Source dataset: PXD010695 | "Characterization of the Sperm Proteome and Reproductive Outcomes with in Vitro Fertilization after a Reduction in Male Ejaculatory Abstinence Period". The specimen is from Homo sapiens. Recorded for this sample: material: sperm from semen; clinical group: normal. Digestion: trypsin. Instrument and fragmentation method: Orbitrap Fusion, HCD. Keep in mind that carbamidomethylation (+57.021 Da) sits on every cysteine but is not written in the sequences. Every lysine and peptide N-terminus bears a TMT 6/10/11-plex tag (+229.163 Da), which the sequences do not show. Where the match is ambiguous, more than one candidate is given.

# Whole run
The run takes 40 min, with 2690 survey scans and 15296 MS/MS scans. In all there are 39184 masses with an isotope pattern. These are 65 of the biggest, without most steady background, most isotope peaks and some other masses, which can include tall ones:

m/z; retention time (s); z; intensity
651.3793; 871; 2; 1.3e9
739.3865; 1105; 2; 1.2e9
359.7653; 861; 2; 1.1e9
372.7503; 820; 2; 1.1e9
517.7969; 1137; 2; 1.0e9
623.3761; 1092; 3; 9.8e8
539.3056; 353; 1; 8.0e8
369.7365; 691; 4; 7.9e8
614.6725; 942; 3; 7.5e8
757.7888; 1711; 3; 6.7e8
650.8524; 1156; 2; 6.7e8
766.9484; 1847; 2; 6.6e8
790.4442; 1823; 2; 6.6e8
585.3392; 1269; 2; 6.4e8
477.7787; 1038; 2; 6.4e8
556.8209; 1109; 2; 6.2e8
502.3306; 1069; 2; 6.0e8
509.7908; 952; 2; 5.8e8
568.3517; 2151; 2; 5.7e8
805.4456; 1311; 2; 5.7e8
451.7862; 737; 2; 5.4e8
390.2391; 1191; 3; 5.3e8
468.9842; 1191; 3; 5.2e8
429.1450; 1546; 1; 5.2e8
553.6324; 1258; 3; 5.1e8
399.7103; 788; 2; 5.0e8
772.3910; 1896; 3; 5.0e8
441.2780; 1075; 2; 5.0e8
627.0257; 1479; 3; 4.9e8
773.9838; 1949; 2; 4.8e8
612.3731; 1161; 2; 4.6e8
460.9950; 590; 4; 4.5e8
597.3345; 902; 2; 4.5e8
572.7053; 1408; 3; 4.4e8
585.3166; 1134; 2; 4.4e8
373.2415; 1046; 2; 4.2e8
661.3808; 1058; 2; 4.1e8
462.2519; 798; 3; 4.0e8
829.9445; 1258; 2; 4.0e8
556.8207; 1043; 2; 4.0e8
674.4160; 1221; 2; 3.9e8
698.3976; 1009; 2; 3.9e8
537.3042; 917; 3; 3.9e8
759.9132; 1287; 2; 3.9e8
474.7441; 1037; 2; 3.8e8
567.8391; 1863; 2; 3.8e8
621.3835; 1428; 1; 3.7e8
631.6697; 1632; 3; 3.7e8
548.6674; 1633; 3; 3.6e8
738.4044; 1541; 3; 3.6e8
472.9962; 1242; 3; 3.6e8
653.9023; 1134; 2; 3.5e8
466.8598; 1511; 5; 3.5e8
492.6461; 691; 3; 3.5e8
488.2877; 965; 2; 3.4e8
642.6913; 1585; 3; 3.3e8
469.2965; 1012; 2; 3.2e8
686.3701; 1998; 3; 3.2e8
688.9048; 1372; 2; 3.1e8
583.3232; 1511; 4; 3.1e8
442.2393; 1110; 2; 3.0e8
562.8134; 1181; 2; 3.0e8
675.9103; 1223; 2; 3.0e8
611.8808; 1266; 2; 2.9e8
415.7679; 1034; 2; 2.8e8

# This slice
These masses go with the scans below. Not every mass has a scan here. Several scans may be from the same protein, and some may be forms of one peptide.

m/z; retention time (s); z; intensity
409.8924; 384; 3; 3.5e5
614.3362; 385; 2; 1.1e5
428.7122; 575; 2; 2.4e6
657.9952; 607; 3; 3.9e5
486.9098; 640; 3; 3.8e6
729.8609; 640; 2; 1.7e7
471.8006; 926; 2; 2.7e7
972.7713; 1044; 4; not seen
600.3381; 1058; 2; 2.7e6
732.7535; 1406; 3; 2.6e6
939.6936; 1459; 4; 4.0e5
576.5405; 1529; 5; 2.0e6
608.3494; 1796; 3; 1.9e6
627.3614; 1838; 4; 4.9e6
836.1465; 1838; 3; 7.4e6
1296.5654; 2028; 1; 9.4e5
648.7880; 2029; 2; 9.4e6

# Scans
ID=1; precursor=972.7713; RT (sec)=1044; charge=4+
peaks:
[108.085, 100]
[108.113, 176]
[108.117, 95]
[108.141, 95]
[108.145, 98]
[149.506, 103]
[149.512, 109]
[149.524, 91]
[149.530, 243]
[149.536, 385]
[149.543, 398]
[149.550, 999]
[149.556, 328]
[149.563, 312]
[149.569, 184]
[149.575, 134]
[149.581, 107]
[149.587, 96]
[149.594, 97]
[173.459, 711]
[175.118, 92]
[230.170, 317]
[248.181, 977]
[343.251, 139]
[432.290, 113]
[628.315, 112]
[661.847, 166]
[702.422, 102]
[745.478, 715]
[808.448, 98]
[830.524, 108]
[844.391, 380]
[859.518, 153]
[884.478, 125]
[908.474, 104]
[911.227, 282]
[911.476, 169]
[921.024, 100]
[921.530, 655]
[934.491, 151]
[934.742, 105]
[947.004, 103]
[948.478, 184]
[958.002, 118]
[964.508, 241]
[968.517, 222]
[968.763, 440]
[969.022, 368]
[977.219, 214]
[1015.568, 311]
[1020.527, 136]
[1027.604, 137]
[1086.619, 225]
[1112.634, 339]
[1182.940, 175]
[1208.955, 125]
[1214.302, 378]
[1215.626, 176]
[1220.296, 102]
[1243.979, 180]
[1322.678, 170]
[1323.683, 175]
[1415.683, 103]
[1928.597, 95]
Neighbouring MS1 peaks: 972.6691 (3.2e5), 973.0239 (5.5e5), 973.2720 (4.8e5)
Proposed peptide: no peptide assigned

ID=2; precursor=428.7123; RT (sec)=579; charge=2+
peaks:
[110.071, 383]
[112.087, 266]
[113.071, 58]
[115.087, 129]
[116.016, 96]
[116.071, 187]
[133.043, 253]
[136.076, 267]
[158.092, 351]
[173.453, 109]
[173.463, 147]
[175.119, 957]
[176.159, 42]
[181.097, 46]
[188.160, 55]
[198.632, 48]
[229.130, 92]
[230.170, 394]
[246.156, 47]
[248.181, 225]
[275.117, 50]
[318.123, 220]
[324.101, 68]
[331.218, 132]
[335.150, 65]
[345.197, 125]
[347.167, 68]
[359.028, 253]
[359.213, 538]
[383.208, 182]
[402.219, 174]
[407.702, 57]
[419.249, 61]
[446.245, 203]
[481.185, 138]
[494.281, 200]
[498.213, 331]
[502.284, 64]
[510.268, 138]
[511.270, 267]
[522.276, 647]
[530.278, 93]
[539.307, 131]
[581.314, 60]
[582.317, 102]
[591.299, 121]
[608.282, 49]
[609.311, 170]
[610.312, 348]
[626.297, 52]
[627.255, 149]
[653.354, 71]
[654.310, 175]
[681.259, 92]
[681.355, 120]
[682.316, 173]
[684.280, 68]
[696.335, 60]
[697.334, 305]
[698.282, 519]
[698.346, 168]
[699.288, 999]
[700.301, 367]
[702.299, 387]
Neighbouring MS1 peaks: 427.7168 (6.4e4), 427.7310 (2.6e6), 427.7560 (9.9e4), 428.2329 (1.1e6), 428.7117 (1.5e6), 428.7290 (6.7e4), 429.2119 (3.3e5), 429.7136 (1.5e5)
Proposed peptide: unidentified

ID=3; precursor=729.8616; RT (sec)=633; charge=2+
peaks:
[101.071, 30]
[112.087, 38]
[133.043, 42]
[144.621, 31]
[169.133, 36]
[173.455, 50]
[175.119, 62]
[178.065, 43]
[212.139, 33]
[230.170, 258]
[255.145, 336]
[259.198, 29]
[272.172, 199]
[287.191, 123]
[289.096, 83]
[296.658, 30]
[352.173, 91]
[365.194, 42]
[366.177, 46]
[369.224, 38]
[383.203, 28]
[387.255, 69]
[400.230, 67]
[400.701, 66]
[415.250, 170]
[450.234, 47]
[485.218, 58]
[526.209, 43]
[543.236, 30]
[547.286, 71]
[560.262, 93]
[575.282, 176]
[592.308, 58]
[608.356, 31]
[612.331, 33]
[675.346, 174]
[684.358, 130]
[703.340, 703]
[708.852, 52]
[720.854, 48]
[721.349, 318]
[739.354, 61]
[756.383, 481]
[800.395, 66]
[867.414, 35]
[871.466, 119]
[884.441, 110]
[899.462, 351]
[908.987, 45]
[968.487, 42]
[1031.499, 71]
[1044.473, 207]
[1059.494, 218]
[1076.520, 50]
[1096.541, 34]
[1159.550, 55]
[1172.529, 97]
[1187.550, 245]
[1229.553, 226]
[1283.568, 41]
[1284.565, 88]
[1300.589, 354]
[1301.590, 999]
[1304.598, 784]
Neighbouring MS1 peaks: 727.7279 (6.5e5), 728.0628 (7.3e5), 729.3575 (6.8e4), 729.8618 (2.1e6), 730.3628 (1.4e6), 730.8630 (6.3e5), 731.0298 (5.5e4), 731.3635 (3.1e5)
Proposed peptide: GQCQPVCQPR, 99%
Ions assigned:
m/z 175.119: y(1)
m/z 272.172: y(2)
m/z 400.230: y(3)
m/z 560.262: y(4)
m/z 756.383: y(6)
m/z 884.441: y(7)
m/z 1044.473: y(8)
m/z 1172.529: y(9)
m/z 287.191: b(1)
m/z 415.250: b(2)
m/z 575.282: b(3)
m/z 703.340: b(4)
m/z 800.395: b(5)
m/z 899.462: b(6)
m/z 1059.494: b(7)
m/z 1187.550: b(8)
m/z 255.145: y(2)-NH3
m/z 383.203: y(3)-NH3
m/z 543.236: y(4)-NH3
m/z 739.354: y(6)-NH3
m/z 867.414: y(7)-NH3
m/z 259.198: a(1)
m/z 387.255: a(2)
m/z 547.286: a(3)
m/z 675.346: a(4)
m/z 871.466: a(6)
m/z 1031.499: a(7)
m/z 1159.550: a(8)
m/z 720.854: precursor-H2O++
m/z 721.349: precursor-NH3++
m/z 289.096: int. QC
m/z 485.218: int. CQPV
m/z 101.071: Imm-Q
m/z 112.087: Imm-R-NH3
m/z 133.043: Imm-C(cam)
m/z 230.170: whole tag

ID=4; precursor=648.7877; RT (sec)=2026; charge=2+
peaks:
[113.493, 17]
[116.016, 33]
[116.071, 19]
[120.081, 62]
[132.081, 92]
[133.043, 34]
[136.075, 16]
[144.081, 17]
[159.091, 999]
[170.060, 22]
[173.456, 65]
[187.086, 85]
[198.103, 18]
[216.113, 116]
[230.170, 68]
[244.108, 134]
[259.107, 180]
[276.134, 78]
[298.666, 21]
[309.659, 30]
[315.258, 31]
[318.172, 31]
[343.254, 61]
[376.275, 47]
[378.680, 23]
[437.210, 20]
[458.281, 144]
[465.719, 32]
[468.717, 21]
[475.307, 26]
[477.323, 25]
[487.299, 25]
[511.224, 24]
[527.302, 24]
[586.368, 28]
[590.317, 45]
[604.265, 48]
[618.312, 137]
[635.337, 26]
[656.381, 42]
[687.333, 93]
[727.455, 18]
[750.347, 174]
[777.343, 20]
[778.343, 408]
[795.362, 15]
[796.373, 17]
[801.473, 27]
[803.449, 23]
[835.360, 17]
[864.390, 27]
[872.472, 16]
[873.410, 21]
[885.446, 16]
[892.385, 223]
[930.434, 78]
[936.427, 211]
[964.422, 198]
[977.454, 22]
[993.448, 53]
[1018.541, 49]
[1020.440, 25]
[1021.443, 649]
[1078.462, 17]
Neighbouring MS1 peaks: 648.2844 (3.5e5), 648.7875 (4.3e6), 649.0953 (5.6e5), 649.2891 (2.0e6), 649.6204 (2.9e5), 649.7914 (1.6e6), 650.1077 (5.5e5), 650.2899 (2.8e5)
Proposed peptide: IDCCWGWA, 99%
Ions assigned:
m/z 276.134: y(2)
m/z 343.254: b(1)
m/z 458.281: b(2)
m/z 618.312: b(3)
m/z 778.343: b(4)
m/z 964.422: b(5)
m/z 1021.443: b(6)
m/z 315.258: a(1)
m/z 590.317: a(3)
m/z 750.347: a(4)
m/z 936.427: a(5)
m/z 993.448: a(6)
m/z 216.113: int. WG-CO
m/z 244.108: int. WG
m/z 133.043: Imm-C(cam)
m/z 159.091: Imm-W
m/z 230.170: whole tag

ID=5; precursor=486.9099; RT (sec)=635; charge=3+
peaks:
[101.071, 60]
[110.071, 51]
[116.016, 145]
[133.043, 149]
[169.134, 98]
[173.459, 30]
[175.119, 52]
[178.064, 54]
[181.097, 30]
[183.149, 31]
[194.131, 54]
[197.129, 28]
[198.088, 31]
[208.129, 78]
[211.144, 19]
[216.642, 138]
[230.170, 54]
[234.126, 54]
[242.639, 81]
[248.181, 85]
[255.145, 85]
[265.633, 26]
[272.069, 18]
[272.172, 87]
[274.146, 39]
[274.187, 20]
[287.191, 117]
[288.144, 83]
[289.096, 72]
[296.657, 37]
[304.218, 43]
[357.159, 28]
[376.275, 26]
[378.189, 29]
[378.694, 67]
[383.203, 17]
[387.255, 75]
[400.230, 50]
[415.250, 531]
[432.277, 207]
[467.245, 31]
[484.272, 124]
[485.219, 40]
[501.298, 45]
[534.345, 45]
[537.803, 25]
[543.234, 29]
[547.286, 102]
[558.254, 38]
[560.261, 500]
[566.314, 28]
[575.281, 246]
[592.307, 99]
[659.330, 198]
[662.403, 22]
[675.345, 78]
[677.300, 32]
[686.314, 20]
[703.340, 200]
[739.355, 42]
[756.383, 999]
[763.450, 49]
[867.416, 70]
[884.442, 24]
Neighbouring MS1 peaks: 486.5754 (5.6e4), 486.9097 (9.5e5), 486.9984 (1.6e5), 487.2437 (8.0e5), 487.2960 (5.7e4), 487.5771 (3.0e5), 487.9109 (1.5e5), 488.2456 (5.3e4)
Same neutral mass as scan 3, in a different charge state and at about the same time. The peaks in common include that scan's b(3), b(4), y(1), y(2), y(3), y(4), y(6) and y(7).
Proposed peptide: GQCQPVCQPR, 99%
Ions assigned:
m/z 175.119: y(1)
m/z 272.172: y(2)
m/z 400.230: y(3)
m/z 560.261: y(4)
m/z 659.330: y(5)
m/z 756.383: y(6)
m/z 378.694: y(6)++
m/z 884.442: y(7)
m/z 287.191: b(1)
m/z 415.250: b(2)
m/z 575.281: b(3)
m/z 703.340: b(4)
m/z 255.145: y(2)-NH3
m/z 383.203: y(3)-NH3
m/z 543.234: y(4)-NH3
m/z 739.355: y(6)-NH3
m/z 867.416: y(7)-NH3
m/z 558.254: b(3)-NH3
m/z 686.314: b(4)-NH3
m/z 387.255: a(2)
m/z 547.286: a(3)
m/z 675.345: a(4)
m/z 169.134: int. PV-CO
m/z 197.129: int. PV
m/z 289.096: int. QC
m/z 357.159: int. PVC
m/z 485.219: int. CQPV
m/z 101.071: Imm-Q
m/z 133.043: Imm-C(cam)
m/z 230.170: whole tag

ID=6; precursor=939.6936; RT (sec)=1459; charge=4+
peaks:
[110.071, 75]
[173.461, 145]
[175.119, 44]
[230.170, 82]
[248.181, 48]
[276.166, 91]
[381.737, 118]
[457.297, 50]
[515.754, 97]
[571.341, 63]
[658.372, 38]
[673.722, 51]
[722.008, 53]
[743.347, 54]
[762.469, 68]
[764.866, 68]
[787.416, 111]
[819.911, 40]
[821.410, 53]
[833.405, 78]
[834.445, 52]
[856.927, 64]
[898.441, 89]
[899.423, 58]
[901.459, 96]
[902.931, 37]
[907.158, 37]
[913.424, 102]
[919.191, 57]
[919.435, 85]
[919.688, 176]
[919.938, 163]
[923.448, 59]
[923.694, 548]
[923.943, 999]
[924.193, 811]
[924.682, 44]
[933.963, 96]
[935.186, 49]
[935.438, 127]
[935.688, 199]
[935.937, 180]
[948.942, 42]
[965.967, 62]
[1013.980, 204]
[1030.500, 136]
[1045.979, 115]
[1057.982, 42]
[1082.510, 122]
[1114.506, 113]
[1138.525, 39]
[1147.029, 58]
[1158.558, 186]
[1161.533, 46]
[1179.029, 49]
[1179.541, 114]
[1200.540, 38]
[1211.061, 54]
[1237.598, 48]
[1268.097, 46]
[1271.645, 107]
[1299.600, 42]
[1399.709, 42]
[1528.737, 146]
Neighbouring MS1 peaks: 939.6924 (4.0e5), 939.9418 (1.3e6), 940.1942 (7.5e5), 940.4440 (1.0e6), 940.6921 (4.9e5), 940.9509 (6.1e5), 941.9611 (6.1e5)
Proposed peptide: NLNSENEQLQEHCAM[Oxidation]AIYQCAEDKETR, 99%
Ions assigned:
m/z 175.119: y(1)
m/z 276.166: y(2)
m/z 762.469: y(4)
m/z 381.737: y(4)++
m/z 1237.598: y(8)
m/z 764.866: y(10)++
m/z 821.410: y(11)++
m/z 856.927: y(12)++
m/z 965.967: y(14)++
m/z 1045.979: y(15)++
m/z 743.347: y(16)+++
m/z 1179.029: y(17)++
m/z 1299.600: y(19)++
m/z 457.297: b(2)
m/z 571.341: b(3)
m/z 658.372: b(4)
m/z 787.416: b(5)
m/z 901.459: b(6)
m/z 1030.500: b(7)
m/z 1158.558: b(8)
m/z 1271.645: b(9)
m/z 1399.709: b(10)
m/z 1528.737: b(11)
m/z 833.405: b(12)++
m/z 913.424: b(13)++
m/z 948.942: b(14)++
m/z 1057.982: b(16)++
m/z 933.963: y(14)-CH4SO++
m/z 1013.980: y(15)-CH4SO++
m/z 1147.029: y(17)-CH4SO++
m/z 923.694: precursor-CH4SO++++
m/z 935.186: precursor-H2O++++
m/z 935.438: precursor-NH3++++
m/z 110.071: Imm-H
m/z 230.170: whole tag
m/z 923.943: precursor-CH4SO++++ isotope
m/z 924.193: precursor-CH4SO++++ 2nd isotope
m/z 935.688: precursor-NH3++++ isotope
m/z 935.937: precursor-NH3++++ 2nd isotope
m/z 1179.541: y(17)++ isotope

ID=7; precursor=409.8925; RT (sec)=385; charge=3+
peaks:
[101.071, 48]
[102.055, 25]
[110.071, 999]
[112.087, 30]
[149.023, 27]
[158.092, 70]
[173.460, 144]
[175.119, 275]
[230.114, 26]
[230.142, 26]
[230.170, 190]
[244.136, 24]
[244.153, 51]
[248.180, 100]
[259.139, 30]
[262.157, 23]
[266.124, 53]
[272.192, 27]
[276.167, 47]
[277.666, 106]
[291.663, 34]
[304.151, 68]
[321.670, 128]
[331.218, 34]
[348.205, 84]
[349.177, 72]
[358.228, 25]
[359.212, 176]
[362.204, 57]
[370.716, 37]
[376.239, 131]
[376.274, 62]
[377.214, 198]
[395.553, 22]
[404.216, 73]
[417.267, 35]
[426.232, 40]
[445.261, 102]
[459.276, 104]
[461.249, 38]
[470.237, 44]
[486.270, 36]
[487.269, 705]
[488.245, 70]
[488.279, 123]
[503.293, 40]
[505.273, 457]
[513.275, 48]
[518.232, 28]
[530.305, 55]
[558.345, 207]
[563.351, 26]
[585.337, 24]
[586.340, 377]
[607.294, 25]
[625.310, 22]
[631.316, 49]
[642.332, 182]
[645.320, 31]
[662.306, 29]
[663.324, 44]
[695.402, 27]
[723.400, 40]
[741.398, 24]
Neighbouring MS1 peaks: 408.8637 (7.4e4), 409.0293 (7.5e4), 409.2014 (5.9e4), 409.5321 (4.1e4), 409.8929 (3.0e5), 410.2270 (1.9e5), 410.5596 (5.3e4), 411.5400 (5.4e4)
Proposed peptide: EQVHQTTR, 99%
Ions assigned:
m/z 175.119: y(1)
m/z 276.167: y(2)
m/z 377.214: y(3)
m/z 505.273: y(4)
m/z 642.332: y(5)
m/z 321.670: y(5)++
m/z 741.398: y(6)
m/z 359.212: b(1)
m/z 487.269: b(2)
m/z 586.340: b(3)
m/z 723.400: b(4)
m/z 362.204: b(4)++
m/z 426.232: b(5)++
m/z 158.092: y(1)-NH3
m/z 259.139: y(2)-NH3
m/z 488.245: y(4)-NH3
m/z 244.136: y(4)-H2O++
m/z 625.310: y(5)-NH3
m/z 331.218: a(1)
m/z 459.276: a(2)
m/z 558.345: a(3)
m/z 695.402: a(4)
m/z 404.216: precursor-NH3+++
m/z 230.114: int. QT
m/z 266.124: int. HQ
m/z 101.071: Imm-Q
m/z 102.055: Imm-E
m/z 110.071: Imm-H
m/z 112.087: Imm-R-NH3
m/z 230.170: whole tag

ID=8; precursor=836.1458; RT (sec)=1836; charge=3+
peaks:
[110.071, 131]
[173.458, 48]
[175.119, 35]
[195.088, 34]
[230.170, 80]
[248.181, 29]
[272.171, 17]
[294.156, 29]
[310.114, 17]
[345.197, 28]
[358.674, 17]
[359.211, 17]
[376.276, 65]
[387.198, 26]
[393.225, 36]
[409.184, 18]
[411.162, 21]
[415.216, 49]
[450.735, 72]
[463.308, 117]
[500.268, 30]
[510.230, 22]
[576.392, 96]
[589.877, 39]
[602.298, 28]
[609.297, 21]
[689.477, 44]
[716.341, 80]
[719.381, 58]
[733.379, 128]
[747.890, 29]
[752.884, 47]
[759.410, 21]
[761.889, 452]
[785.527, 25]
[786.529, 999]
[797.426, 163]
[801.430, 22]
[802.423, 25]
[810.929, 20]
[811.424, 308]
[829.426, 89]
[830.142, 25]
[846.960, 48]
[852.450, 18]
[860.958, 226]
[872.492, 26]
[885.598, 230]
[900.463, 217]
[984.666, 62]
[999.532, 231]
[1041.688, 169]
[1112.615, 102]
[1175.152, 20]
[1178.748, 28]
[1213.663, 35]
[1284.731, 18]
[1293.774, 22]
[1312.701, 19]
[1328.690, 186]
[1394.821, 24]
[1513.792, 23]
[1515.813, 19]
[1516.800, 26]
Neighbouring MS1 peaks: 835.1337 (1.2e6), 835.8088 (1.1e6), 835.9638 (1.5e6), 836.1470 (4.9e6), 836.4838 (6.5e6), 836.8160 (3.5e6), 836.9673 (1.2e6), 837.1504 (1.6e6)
Proposed peptide: DQENLAVITDHGVVPLLSK, 99%
Ions assigned:
m/z 376.276: y(1)
m/z 463.308: y(2)
m/z 576.392: y(3)
m/z 689.477: y(4)
m/z 786.529: y(5)
m/z 885.598: y(6)
m/z 984.666: y(7)
m/z 1041.688: y(8)
m/z 1178.748: y(9)
m/z 589.877: y(9)++
m/z 1293.774: y(10)
m/z 1394.821: y(11)
m/z 345.197: b(1)
m/z 602.298: b(3)
m/z 716.341: b(4)
m/z 829.426: b(5)
m/z 900.463: b(6)
m/z 999.532: b(7)
m/z 1112.615: b(8)
m/z 1213.663: b(9)
m/z 1328.690: b(10)
m/z 733.379: b(11)++
m/z 761.889: b(12)++
m/z 811.424: b(13)++
m/z 860.958: b(14)++
m/z 752.884: b(12)-H2O++
m/z 802.423: b(13)-H2O++
m/z 852.450: b(14)-NH3++
m/z 801.430: a(5)
m/z 830.142: precursor-H2O+++
m/z 195.088: int. HG
m/z 294.156: int. HGV
m/z 310.114: int. DHG
m/z 393.225: int. HGVV
m/z 409.184: int. DHGV
m/z 411.162: int. TDHG
m/z 110.071: Imm-H
m/z 230.170: whole tag

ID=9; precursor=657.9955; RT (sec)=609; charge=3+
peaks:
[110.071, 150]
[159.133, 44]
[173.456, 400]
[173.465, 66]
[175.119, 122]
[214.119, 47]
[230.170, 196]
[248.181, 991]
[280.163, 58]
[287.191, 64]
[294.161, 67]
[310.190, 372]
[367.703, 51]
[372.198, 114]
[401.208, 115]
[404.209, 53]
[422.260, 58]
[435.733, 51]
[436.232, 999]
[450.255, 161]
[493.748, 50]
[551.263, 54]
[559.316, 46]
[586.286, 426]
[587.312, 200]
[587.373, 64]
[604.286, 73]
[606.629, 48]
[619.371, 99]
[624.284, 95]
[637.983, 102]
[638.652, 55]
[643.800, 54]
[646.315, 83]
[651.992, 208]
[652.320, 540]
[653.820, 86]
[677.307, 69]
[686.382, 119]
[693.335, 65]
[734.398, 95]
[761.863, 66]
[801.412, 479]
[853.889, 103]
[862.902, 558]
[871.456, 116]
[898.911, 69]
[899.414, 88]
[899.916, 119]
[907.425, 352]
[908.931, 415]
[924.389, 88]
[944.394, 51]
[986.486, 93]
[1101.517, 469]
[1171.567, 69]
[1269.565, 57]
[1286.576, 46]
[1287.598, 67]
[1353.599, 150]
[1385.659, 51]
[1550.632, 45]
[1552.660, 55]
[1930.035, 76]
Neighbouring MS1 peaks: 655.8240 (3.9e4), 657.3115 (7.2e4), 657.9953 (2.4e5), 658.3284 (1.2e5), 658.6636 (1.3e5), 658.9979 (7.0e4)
Proposed peptide: no reliable match

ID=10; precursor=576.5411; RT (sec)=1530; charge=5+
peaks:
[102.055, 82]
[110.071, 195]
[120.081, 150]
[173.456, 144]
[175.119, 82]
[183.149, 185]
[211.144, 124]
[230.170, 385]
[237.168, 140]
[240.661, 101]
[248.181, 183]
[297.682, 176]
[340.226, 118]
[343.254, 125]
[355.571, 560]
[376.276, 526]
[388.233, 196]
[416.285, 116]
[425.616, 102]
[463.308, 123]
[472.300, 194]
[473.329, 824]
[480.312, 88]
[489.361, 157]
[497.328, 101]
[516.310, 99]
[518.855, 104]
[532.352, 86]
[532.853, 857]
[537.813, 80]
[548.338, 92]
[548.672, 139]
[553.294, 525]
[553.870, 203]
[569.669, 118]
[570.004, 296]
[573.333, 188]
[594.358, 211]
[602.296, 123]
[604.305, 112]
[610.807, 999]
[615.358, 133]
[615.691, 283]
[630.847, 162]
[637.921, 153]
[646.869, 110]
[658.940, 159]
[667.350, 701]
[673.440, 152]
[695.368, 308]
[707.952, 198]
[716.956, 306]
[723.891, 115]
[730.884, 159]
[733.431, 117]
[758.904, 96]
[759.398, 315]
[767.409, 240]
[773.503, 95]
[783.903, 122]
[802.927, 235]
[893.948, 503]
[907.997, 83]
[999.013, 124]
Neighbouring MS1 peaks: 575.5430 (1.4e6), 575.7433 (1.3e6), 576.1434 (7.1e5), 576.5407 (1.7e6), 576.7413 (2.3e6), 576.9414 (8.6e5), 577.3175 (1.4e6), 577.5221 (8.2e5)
Proposed peptide: LHGGLKPLASLLN[Deamidated]NTDNKER, 80%; LHGGLKPLASLLNN[Deamidated]TDNKER, 10%
Ions assigned, assuming the first:
m/z 175.119: y(1)
m/z 388.233: y(4)++
m/z 553.294: y(7)++
m/z 610.807: y(8)++
m/z 667.350: y(9)++
m/z 723.891: y(10)++
m/z 767.409: y(11)++
m/z 802.927: y(12)++
m/z 907.997: y(14)++
m/z 343.254: b(1)
m/z 480.312: b(2)
m/z 240.661: b(2)++
m/z 594.358: b(4)
m/z 297.682: b(4)++
m/z 532.853: b(6)++
m/z 355.571: b(6)+++
m/z 637.921: b(8)++
m/z 425.616: b(8)+++
m/z 673.440: b(9)++
m/z 716.956: b(10)++
m/z 773.503: b(11)++
m/z 602.296: y(8)-NH3++
m/z 707.952: b(10)-H2O++
m/z 183.149: int. PL-CO
m/z 211.144: int. PL
m/z 102.055: Imm-E
m/z 110.071: Imm-H
m/z 230.170: whole tag

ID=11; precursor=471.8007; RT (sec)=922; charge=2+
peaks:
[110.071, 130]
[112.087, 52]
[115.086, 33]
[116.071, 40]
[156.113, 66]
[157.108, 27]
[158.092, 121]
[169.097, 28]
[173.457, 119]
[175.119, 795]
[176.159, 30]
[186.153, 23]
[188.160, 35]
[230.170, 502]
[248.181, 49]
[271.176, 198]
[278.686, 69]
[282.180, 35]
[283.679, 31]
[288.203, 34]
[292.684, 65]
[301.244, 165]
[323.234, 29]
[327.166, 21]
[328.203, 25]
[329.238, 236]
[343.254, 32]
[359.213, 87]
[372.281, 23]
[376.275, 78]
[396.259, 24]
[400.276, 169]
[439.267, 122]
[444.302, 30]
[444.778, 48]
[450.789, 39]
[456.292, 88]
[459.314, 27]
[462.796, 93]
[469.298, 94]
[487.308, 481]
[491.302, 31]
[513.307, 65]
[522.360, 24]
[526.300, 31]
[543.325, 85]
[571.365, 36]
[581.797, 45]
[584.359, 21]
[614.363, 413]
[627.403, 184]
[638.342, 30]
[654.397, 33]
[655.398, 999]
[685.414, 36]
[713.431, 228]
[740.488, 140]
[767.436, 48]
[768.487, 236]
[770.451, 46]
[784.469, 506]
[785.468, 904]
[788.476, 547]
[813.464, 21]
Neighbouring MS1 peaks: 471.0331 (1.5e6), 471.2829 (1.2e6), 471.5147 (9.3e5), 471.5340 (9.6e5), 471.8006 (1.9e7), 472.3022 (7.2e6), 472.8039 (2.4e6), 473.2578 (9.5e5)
Proposed peptide: VASPALR, 99%
Ions assigned:
m/z 175.119: y(1)
m/z 288.203: y(2)
m/z 456.292: y(4)
m/z 543.325: y(5)
m/z 614.363: y(6)
m/z 329.238: b(1)
m/z 400.276: b(2)
m/z 487.308: b(3)
m/z 584.359: b(4)
m/z 655.398: b(5)
m/z 768.487: b(6)
m/z 157.108: y(1)-H2O
m/z 158.092: y(1)-NH3
m/z 271.176: y(2)-NH3
m/z 439.267: y(4)-NH3
m/z 526.300: y(5)-NH3
m/z 469.298: b(3)-H2O
m/z 301.244: a(1)
m/z 372.281: a(2)
m/z 459.314: a(3)
m/z 627.403: a(5)
m/z 740.488: a(6)
m/z 462.796: precursor-H2O++
m/z 169.097: int. PA
m/z 282.180: int. PAL
m/z 327.166: int. ASPA
m/z 112.087: Imm-R-NH3
m/z 230.170: whole tag

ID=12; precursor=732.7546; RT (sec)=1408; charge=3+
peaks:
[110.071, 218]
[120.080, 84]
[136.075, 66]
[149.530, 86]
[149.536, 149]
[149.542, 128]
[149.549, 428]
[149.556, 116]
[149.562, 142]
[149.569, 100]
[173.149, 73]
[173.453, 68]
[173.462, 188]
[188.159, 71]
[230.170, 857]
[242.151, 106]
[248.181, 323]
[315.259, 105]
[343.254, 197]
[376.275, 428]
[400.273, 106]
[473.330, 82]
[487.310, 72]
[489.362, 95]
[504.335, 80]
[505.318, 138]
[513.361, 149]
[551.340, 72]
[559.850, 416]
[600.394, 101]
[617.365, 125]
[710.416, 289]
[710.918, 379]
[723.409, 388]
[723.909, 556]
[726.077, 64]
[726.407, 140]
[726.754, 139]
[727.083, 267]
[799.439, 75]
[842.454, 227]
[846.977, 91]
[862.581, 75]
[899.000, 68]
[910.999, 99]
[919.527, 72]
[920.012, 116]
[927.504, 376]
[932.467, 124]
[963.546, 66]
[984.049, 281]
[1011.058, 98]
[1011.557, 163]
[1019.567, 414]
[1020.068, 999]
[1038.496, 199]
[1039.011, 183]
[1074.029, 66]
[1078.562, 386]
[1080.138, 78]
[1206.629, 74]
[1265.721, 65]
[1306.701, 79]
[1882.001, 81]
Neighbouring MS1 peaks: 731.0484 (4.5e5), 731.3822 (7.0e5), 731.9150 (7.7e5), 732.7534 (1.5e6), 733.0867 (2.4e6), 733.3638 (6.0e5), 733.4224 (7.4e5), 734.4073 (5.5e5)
Proposed peptide: LGISFSEDQQKEK, 99%
Ions assigned:
m/z 376.275: y(1)
m/z 505.318: y(2)
m/z 862.581: y(3)
m/z 559.850: y(5)++
m/z 617.365: y(6)++
m/z 842.454: y(10)++
m/z 899.000: y(11)++
m/z 927.504: y(12)++
m/z 343.254: b(1)
m/z 400.273: b(2)
m/z 513.361: b(3)
m/z 600.394: b(4)
m/z 963.546: b(7)
m/z 1078.562: b(8)
m/z 1206.629: b(9)
m/z 910.999: b(12)++
m/z 487.310: y(2)-H2O
m/z 551.340: y(5)-NH3++
m/z 315.259: a(1)
m/z 726.754: precursor-H2O+++
m/z 727.083: precursor-NH3+++
m/z 120.080: Imm-F
m/z 230.170: whole tag

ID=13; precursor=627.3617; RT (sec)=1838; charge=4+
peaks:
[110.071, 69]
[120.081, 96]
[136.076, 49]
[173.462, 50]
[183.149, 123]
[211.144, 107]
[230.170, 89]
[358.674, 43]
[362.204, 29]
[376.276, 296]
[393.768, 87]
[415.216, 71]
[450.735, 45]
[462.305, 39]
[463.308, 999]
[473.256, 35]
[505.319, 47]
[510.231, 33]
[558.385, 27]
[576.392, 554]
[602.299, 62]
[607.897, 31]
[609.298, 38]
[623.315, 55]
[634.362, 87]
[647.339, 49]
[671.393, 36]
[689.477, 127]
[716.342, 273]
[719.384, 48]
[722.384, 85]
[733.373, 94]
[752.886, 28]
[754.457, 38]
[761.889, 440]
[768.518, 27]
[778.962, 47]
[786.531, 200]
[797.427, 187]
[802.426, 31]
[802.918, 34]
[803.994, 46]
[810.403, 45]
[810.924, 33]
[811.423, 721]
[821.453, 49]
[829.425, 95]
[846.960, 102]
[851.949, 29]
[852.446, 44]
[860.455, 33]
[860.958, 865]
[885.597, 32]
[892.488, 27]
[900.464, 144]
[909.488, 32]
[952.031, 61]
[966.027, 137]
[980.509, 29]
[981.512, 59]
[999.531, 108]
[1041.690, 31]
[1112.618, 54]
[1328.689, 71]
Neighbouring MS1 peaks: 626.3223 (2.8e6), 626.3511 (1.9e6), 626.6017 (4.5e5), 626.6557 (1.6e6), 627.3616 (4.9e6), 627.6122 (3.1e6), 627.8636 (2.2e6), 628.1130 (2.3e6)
Same neutral mass as scan 8, at another charge and at about the same time. The peaks in common include that scan's b(14)++, y(1), y(2), y(3), y(4), y(5), y(6) and y(8).
Proposed peptide: DQENLAVITDHGVVPLLSK, 99%
Ions assigned:
m/z 376.276: y(1)
m/z 463.308: y(2)
m/z 576.392: y(3)
m/z 689.477: y(4)
m/z 786.531: y(5)
m/z 393.768: y(5)++
m/z 885.597: y(6)
m/z 1041.690: y(8)
m/z 754.457: y(12)++
m/z 803.994: y(13)++
m/z 473.256: b(2)
m/z 602.299: b(3)
m/z 716.342: b(4)
m/z 829.425: b(5)
m/z 900.464: b(6)
m/z 999.531: b(7)
m/z 1112.618: b(8)
m/z 1328.689: b(10)
m/z 733.373: b(11)++
m/z 761.889: b(12)++
m/z 811.423: b(13)++
m/z 860.958: b(14)++
m/z 909.488: b(15)++
m/z 966.027: b(16)++
m/z 558.385: y(3)-H2O
m/z 768.518: y(5)-H2O
m/z 981.512: b(7)-H2O
m/z 752.886: b(12)-H2O++
m/z 802.918: b(13)-NH3++
m/z 851.949: b(14)-H2O++
m/z 852.446: b(14)-NH3++
m/z 183.149: int. PL-CO
m/z 211.144: int. PL
m/z 110.071: Imm-H
m/z 230.170: whole tag

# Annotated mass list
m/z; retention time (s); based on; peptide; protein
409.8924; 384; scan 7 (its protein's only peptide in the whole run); EQVHQTTR; KRT17 (or a close relative), a contaminant (rests on one peptide)
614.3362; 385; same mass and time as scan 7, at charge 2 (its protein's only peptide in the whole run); EQVHQTTR; KRT17 (or a close relative), a contaminant (rests on one peptide)
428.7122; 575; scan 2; unlabelled; -
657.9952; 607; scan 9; unlabelled; -
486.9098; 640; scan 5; GQCQPVCQPR; NPNT
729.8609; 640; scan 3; GQCQPVCQPR; NPNT
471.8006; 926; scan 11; VASPALR; KPNA6
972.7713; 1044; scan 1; unlabelled; -
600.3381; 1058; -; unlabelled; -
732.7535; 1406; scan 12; LGISFSEDQQKEK; ODAD2
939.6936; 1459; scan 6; NLNSENEQLQEHCAM[Oxidation]AIYQCAEDKETR; ODAD2
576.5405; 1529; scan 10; LHGGLKPLASLLN[Deamidated]NTDNKER (site uncertain); ODAD2
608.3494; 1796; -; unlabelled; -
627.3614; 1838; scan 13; DQENLAVITDHGVVPLLSK; ODAD2
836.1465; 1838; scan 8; DQENLAVITDHGVVPLLSK; ODAD2
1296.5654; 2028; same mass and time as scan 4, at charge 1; IDCCWGWA; NPNT
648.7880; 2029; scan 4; IDCCWGWA; NPNT

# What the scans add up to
- Scans 3, 4 and 5: 2 peptides of Nephronectin (NPNT, Q6UXI9). These scans cover residues 42-49 and 54-63 of its 565 residues.
- Scans 6, 8, 10, 12 and 13: 4 peptides of Outer dynein arm-docking complex subunit 2 (ODAD2, Q5T2S8). These scans cover residues 312-324, 681-707, 712-731 and 911-929 of its 1044 residues.